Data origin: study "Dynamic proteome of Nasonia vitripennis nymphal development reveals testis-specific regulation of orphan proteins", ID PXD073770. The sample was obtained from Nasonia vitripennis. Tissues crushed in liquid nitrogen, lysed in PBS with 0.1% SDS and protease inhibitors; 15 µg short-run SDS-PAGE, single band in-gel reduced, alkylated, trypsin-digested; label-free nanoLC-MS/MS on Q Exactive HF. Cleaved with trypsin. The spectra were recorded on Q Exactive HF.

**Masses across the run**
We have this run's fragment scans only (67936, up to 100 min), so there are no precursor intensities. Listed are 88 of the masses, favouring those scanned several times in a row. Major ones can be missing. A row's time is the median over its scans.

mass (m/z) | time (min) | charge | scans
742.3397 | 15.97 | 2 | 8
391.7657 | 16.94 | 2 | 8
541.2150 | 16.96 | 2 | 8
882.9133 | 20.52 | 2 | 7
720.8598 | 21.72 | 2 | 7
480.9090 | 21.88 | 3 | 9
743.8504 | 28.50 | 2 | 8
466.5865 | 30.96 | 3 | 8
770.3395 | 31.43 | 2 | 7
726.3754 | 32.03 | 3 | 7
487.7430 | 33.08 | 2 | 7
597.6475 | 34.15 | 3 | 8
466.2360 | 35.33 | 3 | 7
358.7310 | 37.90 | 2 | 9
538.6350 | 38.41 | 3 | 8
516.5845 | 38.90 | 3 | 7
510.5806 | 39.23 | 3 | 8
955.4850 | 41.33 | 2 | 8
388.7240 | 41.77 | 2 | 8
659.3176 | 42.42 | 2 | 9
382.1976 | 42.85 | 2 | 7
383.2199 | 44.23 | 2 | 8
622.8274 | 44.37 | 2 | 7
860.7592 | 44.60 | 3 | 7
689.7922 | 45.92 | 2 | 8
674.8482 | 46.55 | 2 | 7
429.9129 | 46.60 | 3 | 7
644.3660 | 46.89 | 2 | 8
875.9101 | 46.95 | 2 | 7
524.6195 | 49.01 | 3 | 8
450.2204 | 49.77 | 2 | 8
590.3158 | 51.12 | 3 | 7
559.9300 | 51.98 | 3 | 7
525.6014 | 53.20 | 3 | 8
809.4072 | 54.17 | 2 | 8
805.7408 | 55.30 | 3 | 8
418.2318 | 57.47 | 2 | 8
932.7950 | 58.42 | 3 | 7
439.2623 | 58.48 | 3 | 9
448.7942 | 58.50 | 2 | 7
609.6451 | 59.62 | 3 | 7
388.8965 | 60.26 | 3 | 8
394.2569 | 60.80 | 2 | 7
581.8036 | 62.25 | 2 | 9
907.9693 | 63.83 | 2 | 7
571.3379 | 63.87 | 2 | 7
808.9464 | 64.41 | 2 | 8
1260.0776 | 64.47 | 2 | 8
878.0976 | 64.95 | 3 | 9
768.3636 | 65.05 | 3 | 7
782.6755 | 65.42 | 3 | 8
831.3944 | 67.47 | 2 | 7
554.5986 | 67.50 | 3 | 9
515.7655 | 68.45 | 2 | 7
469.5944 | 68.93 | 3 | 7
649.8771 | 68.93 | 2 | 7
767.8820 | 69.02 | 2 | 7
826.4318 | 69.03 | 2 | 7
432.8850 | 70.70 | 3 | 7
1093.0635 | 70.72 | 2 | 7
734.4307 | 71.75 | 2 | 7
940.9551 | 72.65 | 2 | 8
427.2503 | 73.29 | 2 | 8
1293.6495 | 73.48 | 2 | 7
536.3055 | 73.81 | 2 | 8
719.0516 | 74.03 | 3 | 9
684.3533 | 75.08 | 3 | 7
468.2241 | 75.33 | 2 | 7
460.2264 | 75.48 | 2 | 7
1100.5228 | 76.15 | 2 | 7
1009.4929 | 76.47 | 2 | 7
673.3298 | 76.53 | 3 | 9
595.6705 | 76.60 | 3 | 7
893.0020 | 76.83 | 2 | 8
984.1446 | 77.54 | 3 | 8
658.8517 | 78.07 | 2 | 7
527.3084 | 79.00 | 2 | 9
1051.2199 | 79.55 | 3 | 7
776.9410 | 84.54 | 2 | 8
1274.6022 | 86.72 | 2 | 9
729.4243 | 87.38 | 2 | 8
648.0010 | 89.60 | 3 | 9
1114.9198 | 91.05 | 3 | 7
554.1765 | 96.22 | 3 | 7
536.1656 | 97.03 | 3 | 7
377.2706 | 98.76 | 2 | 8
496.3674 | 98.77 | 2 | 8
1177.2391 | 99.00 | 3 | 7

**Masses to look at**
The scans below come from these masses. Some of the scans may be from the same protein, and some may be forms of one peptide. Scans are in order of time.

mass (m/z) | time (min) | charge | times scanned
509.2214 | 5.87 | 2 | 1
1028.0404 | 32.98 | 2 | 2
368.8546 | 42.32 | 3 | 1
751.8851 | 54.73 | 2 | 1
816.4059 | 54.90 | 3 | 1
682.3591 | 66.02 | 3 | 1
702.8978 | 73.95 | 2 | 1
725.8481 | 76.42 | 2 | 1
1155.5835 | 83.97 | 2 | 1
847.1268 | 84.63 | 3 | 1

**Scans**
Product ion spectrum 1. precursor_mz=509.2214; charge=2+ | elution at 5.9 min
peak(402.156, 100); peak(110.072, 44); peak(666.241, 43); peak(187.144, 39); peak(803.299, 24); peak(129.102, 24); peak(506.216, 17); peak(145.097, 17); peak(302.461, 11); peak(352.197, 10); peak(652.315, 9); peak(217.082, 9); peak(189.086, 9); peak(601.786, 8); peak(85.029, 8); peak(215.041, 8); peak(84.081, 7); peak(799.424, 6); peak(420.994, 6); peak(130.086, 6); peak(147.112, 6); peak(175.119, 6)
Fragment annotation:
Imm-H: 110.072
y1: 175.119
a2: 187.144
b3: 352.197
y6(2+): 402.156
y4: 506.216
y5: 666.241
y6: 803.299
Shortlist:
#1 TLHC(+57.02)C(+57.02)GNR, high, 99%

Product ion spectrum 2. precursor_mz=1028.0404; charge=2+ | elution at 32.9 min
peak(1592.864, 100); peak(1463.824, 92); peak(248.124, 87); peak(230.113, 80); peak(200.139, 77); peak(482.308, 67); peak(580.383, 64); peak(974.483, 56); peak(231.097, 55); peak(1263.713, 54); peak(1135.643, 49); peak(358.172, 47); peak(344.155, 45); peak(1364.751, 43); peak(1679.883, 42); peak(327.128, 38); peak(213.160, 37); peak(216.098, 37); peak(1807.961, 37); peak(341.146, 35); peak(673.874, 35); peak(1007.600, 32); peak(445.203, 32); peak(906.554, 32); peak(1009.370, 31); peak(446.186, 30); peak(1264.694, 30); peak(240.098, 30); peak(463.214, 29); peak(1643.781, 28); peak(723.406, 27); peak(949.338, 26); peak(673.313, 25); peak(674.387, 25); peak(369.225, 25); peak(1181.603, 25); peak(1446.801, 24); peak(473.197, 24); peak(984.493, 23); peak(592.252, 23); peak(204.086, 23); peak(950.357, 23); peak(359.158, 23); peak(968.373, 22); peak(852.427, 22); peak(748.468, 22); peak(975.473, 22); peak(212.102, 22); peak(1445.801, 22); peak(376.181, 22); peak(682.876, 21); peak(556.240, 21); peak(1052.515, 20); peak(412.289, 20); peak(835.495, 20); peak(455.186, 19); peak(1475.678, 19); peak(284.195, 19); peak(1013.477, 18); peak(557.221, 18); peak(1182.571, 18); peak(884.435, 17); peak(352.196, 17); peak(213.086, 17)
Fragment annotation:
internal-AK: 200.139
b2: 213.160
internal-SQ: 216.098
y2-H2O: 230.113
y2-NH3: 231.097
y2: 248.124
b3: 284.195
internal-SQQ: 344.155
y3-H2O: 358.172
y3-NH3: 359.158
y3: 376.181
b4: 412.289
y4-H2O: 445.203
y4-NH3: 446.186
y4: 463.214
internal-ESQQ: 473.197
b6: 580.383
y5: 592.252
y6-H2O: 673.313
b14-H2O(2+): 673.874
b14(2+): 682.876
b15-H2O(2+): 723.406
b8: 748.468
b9: 835.495
b10: 906.554
b11: 1007.600
b12: 1135.643
b13: 1263.713
b14: 1364.751
b15-H2O: 1445.801
b15-NH3: 1446.801
b15: 1463.824
y14: 1475.678
b16: 1592.864
y16: 1643.781
b17: 1679.883
b18: 1807.961
Shortlist:
#1 VLAKPAPASATQQTVESQQT, high, 99%

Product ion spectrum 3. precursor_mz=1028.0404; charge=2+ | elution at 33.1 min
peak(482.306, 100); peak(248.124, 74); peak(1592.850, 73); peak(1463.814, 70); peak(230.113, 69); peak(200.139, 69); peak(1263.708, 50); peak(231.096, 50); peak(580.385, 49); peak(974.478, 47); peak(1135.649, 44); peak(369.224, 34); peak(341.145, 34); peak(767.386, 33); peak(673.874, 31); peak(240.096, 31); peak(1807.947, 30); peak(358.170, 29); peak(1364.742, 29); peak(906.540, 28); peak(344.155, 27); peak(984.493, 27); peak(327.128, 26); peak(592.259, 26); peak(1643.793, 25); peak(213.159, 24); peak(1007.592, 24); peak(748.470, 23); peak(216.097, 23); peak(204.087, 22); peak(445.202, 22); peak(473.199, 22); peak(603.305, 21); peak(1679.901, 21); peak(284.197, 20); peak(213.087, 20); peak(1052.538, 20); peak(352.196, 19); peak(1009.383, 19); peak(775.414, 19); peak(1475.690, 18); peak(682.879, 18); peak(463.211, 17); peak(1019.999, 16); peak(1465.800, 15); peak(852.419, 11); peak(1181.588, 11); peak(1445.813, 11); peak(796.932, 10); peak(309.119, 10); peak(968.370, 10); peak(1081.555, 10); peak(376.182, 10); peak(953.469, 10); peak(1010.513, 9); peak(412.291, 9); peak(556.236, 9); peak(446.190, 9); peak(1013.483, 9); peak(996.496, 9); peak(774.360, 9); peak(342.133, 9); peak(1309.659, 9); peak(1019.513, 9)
Same precursor as scan 2 and at about the same time. The peaks in common include scan 2's b17, b18, y2, y3, y4, y5, y14 and y16.
Fragment annotation:
internal-AK: 200.139
b2: 213.159
internal-SQ: 216.097
y2-H2O: 230.113
y2-NH3: 231.096
y2: 248.124
b3: 284.197
internal-SQQ: 344.155
y3-H2O: 358.170
y3: 376.182
b4: 412.291
y4-H2O: 445.202
y4-NH3: 446.190
y4: 463.211
internal-ESQQ: 473.199
b6: 580.385
y5: 592.259
b14-H2O(2+): 673.874
b14(2+): 682.879
b8: 748.470
y7-H2O: 774.360
b16(2+): 796.932
b10: 906.540
b11: 1007.592
precursor-NH3(2+): 1019.513
b12: 1135.649
b13: 1263.708
b14: 1364.742
b15-H2O: 1445.813
b15: 1463.814
y14: 1475.690
b16: 1592.850
y16: 1643.793
b17: 1679.901
b18: 1807.947
Shortlist:
#1 VLAKPAPASATQQTVESQQT, high, 99%

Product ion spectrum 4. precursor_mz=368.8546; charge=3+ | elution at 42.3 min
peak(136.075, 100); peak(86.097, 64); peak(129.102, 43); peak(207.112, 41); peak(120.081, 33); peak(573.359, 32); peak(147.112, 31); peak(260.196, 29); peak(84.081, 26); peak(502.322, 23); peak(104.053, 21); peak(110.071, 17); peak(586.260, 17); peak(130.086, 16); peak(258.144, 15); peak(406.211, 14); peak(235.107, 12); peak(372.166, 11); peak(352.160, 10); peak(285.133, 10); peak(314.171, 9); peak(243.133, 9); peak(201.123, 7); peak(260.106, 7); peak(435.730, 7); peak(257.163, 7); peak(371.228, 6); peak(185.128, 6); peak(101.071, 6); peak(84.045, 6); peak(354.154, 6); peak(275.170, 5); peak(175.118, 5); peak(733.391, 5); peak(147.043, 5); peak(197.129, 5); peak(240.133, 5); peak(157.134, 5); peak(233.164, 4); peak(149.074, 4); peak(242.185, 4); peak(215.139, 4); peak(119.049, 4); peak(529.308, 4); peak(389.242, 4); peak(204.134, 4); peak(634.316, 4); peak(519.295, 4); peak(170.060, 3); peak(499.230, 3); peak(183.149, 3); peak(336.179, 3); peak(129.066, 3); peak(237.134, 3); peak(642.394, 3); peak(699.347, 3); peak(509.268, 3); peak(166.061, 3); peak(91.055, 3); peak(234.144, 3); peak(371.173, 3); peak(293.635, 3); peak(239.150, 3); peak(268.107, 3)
Fragment annotation:
Imm-Q-NH3: 84.045
Imm-K-NH3: 84.081
Imm-L/I: 86.097
Imm-Q: 101.071
Imm-M: 104.053
Imm-H: 110.071
Imm-F: 120.081
y1-H2O: 129.102
y1-NH3: 130.086
y1: 147.112
a2: 207.112
b2: 235.107
internal-HV: 237.134
y2-H2O: 257.163
y2-NH3: 258.144
internal-MQ: 260.106
y2: 275.170
internal-FH: 285.133
b5(2+): 293.635
internal-HVD: 352.160
b3-H2O: 354.154
b3: 372.166
y3: 406.211
y7(2+): 435.730
internal-FHVD: 499.230
y8(2+): 509.268
y4: 519.295
b5: 586.260
y5: 634.316
b6: 699.347
y6: 733.391
Shortlist:
#1 SFHVDIMQK, high, 99%

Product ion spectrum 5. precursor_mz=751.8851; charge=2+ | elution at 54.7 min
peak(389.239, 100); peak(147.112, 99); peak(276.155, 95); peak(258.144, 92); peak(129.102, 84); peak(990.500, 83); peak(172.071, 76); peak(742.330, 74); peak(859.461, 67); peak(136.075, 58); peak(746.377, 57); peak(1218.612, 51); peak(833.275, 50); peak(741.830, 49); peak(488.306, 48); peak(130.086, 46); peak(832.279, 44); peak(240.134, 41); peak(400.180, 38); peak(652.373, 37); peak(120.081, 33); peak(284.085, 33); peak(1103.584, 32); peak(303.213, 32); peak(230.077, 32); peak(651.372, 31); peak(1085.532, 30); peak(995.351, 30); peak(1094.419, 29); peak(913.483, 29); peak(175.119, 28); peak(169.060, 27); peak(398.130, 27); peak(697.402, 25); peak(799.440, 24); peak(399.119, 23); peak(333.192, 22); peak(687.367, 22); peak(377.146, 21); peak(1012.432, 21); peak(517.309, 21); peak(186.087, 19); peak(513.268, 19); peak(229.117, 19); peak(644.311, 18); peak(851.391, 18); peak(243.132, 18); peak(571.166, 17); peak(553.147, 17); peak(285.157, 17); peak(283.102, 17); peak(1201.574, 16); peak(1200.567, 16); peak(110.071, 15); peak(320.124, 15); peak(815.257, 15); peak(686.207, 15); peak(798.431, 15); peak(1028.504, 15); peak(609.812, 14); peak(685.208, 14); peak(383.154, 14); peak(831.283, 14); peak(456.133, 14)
Fragment annotation:
y1-H2O: 129.102
y1-NH3: 130.086
y1: 147.112
b2: 172.071
b3: 285.157
y2: 303.213
b4-NH3: 383.154
b4: 400.180
b5: 513.268
y4: 517.309
y10(2+): 609.812
b6: 644.311
y6: 746.377
y7: 859.461
y8: 990.500
b10: 1085.532
y9: 1103.584
y10: 1218.612
Shortlist:
#1 GNIDLMLNDVDRK, high, 99%

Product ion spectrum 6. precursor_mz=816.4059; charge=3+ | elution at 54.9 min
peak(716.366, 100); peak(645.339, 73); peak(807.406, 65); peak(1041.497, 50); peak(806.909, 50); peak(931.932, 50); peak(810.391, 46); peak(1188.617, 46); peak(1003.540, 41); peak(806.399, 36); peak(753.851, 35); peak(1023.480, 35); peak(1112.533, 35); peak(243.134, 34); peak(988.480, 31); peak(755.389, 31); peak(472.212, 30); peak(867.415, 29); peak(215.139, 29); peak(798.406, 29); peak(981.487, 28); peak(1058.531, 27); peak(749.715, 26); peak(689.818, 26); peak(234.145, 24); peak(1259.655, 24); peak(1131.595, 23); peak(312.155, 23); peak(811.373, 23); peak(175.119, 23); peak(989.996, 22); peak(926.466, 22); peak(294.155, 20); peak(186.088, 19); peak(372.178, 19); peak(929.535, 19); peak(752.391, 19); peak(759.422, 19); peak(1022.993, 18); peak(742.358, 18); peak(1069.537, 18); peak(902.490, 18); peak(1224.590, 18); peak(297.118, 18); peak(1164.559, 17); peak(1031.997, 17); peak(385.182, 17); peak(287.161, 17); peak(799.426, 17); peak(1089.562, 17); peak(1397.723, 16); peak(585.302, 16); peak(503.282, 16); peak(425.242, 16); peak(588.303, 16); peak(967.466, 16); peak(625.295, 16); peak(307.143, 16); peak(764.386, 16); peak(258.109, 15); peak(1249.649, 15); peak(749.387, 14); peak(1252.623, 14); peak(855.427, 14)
Fragment annotation:
y1: 175.119
y5(2+): 287.161
b8: 807.406
b23(2+): 1023.480
Shortlist:
#1 HRNSAAAVAMGNGAGLQPGGGNGARR, low, 45%

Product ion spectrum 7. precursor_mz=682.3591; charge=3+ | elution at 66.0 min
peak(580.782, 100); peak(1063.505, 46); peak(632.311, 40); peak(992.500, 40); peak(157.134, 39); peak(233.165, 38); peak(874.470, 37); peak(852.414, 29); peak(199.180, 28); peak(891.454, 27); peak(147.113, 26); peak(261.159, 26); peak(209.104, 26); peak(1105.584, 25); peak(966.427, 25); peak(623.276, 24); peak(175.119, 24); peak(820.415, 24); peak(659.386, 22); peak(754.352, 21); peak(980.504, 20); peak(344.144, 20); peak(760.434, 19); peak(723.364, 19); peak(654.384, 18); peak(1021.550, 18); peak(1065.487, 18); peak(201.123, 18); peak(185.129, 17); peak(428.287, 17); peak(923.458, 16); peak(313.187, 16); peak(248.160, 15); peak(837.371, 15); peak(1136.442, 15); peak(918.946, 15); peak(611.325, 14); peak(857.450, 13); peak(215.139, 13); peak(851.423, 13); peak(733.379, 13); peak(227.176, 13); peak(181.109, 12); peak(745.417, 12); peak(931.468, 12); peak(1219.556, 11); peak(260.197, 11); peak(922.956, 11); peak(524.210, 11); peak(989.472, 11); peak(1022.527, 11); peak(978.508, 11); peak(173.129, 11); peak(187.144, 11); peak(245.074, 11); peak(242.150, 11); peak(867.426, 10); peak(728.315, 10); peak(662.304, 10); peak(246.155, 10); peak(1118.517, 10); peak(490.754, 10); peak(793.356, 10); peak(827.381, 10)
Fragment annotation: -
Shortlist: unassigned
Part of the spectrum fits: HAADEVVDEVKEFAQETK/3 at m/z 682.33, with y1 147.113, b2 209.104, y2 248.160, b5 524.210, b6 623.276, y6 723.364, b8 837.371, y7 852.414, y8 980.504, b10 1065.487

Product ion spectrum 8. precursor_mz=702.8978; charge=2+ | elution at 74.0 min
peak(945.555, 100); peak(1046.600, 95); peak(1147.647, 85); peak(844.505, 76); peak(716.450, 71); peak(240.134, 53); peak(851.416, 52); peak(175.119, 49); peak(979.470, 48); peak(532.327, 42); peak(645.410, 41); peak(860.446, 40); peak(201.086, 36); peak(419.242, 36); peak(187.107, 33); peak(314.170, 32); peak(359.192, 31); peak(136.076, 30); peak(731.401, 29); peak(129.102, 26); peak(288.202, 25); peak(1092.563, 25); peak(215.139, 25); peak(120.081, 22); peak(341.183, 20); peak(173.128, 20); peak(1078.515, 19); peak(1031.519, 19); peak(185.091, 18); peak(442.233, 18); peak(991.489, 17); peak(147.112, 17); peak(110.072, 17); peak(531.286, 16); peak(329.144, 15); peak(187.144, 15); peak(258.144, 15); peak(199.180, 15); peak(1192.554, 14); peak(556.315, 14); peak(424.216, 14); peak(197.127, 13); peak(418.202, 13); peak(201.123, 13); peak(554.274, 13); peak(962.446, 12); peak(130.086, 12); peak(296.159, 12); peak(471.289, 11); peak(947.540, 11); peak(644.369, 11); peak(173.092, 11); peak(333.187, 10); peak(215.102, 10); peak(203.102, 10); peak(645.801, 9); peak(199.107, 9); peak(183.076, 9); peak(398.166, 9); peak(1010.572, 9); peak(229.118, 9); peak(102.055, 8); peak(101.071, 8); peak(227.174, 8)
Fragment annotation:
Imm-Q: 101.071
internal-SI-CO: 173.128
y1: 175.119
internal-TT-H2O: 185.091
internal-IT-CO: 187.144
internal-IT-H2O: 197.127
internal-LL-CO: 199.180
internal-SI: 201.123
internal-TT: 203.102
internal-IT: 215.139
internal-LL: 227.174
b3-H2O: 240.134
b3: 258.144
y2: 288.202
b4-H2O: 341.183
b4: 359.192
y3: 419.242
b5-H2O: 442.233
y4: 532.327
y5: 645.410
y6: 716.450
y7: 844.505
y8: 945.555
y9: 1046.600
y10: 1147.647
Shortlist:
#1 GSITTTQALLMIR, high, 99%

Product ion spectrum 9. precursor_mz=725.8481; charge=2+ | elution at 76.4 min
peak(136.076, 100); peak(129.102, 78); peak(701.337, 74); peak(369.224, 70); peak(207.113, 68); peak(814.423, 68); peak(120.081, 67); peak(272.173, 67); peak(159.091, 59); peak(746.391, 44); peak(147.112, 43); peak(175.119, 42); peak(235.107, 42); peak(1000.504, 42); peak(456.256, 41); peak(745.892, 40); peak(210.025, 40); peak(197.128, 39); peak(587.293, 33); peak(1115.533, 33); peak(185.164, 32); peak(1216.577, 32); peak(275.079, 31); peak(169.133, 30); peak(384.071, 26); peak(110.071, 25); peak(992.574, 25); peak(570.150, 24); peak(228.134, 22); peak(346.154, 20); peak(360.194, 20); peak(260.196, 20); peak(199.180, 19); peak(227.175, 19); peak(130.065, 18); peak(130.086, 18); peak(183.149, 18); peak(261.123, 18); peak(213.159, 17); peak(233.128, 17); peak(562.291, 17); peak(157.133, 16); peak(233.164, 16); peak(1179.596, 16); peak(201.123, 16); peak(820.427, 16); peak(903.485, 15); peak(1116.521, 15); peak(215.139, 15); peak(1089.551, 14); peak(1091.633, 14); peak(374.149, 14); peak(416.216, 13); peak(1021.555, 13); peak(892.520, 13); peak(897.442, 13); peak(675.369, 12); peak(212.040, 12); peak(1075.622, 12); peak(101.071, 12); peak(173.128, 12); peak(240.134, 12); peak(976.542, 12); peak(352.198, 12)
Fragment annotation:
Imm-Y: 136.076
Imm-W: 159.091
y1: 175.119
a2: 207.113
internal-LN: 228.134
b2: 235.107
y2: 272.173
y3-NH3: 352.198
y3: 369.224
y4: 456.256
y5: 587.293
y6: 701.337
y7: 814.423
y8: 1000.504
y9: 1115.533
y10: 1216.577
Shortlist:
#1 AYTDWLNMSPPR, fairly high, 90%

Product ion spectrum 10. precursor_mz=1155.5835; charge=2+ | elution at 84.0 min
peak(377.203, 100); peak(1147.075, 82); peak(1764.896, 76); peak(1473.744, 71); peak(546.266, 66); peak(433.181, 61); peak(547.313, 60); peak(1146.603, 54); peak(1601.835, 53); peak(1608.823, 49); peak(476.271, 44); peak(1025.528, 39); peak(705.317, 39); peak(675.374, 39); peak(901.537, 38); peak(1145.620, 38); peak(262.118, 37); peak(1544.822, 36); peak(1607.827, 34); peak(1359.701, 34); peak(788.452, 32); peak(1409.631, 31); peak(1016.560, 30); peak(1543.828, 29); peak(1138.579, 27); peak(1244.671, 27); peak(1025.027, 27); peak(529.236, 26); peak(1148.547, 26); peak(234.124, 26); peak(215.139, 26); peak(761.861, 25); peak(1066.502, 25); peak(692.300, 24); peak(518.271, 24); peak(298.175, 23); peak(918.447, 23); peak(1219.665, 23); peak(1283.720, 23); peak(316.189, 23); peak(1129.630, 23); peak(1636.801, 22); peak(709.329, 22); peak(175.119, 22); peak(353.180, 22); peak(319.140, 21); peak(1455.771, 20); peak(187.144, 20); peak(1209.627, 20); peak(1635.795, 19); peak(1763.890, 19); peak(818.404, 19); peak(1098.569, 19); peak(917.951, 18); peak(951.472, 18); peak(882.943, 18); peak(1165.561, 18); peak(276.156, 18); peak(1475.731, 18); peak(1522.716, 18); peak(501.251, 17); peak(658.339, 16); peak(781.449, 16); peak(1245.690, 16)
Fragment annotation:
a2: 234.124
b2: 262.118
y2: 276.156
b3: 319.140
y3: 377.203
b4: 433.181
y4: 476.271
a5: 518.271
b5-NH3: 529.236
b5: 546.266
y5: 547.313
y6-NH3: 658.339
b6-NH3: 692.300
b12(2+): 705.317
b6: 709.329
b13(2+): 761.861
y7: 788.452
b14(2+): 818.404
y8: 901.537
b16(2+): 917.951
b16(2+) iso1: 918.447
b8: 951.472
y9: 1016.560
y18(2+): 1025.027
y18(2+) iso1: 1025.528
b9: 1066.502
y19(2+): 1098.569
precursor-NH3(2+): 1147.075
b10-NH3: 1148.547
b10: 1165.561
y11: 1244.671
y12: 1359.701
b12: 1409.631
y13: 1473.744
b13: 1522.716
y14: 1601.835
b14: 1635.795
b14 iso1: 1636.801
y15: 1764.896
Shortlist:
#1 NFGNIYKNDVEDLLQAVTEK, high, 99%

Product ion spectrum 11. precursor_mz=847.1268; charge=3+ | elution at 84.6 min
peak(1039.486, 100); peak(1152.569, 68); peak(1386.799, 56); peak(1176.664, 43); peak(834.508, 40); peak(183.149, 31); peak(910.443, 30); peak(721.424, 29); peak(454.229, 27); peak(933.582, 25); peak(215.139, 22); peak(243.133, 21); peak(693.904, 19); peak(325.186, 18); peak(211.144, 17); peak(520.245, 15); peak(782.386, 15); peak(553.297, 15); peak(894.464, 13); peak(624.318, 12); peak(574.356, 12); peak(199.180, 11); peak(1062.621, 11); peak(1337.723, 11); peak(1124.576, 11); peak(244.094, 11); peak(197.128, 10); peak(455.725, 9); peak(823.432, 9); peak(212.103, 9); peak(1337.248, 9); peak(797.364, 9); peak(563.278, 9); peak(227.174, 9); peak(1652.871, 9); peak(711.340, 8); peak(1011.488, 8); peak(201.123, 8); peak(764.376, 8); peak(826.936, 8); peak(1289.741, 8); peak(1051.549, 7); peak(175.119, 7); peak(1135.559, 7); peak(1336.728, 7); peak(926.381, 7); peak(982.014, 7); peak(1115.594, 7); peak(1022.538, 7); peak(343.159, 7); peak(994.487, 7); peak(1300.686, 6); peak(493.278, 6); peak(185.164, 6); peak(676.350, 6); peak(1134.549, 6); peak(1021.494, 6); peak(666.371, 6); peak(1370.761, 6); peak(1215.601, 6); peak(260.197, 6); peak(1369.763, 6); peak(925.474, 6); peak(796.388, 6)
Fragment annotation:
internal-IP-CO: 183.149
a2: 199.180
internal-SL: 201.123
internal-IP: 211.144
internal-LE-CO: 215.139
b2: 227.174
internal-LE: 243.133
internal-NE: 244.094
y2: 260.197
internal-PIN: 325.186
internal-NEV: 343.159
internal-PINE: 454.229
b8(2+): 455.725
b4: 493.278
b9(2+): 520.245
internal-PINEV: 553.297
y5: 574.356
b5: 624.318
y12(2+): 693.904
y6: 721.424
b7-H2O: 764.376
b7: 782.386
y7: 834.508
b8: 910.443
y8: 933.582
a9: 1011.488
b9: 1039.486
y9: 1062.621
a10: 1124.576
b10: 1152.569
y10: 1176.664
y11: 1289.741
y12-NH3: 1369.763
y12-NH3 iso1: 1370.761
y12: 1386.799
Shortlist:
#1 ILEHMSAQEIPINEVIFNSLIK isolated at M+1, high, 99%

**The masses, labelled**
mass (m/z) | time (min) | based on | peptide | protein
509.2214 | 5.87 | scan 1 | TLHC(+57.02)C(+57.02)GNR | Tetraspanin (A0A7M7G7K5)
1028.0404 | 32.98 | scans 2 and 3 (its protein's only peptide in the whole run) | VLAKPAPASATQQTVESQQT | ascorbate ferrireductase (transmembrane) (A0A7M6UCI9) (rests on one peptide)
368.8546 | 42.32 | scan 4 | SFHVDIMQK | Tetraspanin (A0A7M7G7K5)
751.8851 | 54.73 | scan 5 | GNIDLMLNDVDRK | Leucine-rich PPR motif-containing protein, mitochondrial (A0A7M7LV84)
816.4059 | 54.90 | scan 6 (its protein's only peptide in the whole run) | HRNSAAAVAMGNGAGLQPGGGNGARR (only a guess) | Protein Wnt (A0A7M7QJR4), if the peptide is right (rests on one peptide)
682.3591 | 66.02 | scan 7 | unlabelled | -
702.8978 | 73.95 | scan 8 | GSITTTQALLMIR | Leucine-rich PPR motif-containing protein, mitochondrial (A0A7M7LV84)
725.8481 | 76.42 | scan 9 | AYTDWLNMSPPR | Tetraspanin (A0A7M7G7K5)
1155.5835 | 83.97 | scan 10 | NFGNIYKNDVEDLLQAVTEK | Leucine-rich PPR motif-containing protein, mitochondrial (A0A7M7LV84)
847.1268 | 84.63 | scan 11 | ILEHMSAQEIPINEVIFNSLIK isolated at M+1 | Leucine-rich PPR motif-containing protein, mitochondrial (A0A7M7LV84)

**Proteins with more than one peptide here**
- Scans 1, 4 and 9: 3 peptides of Tetraspanin (100122622, A0A7M7G7K5). These scans cover residues 137-165 of its 241 residues.
- Scans 5, 8, 10 and 11: 4 peptides of Leucine-rich PPR motif-containing protein, mitochondrial (A0A7M7LV84). These scans cover residues 66-78, 81-113 and 204-225 of its 1339 residues.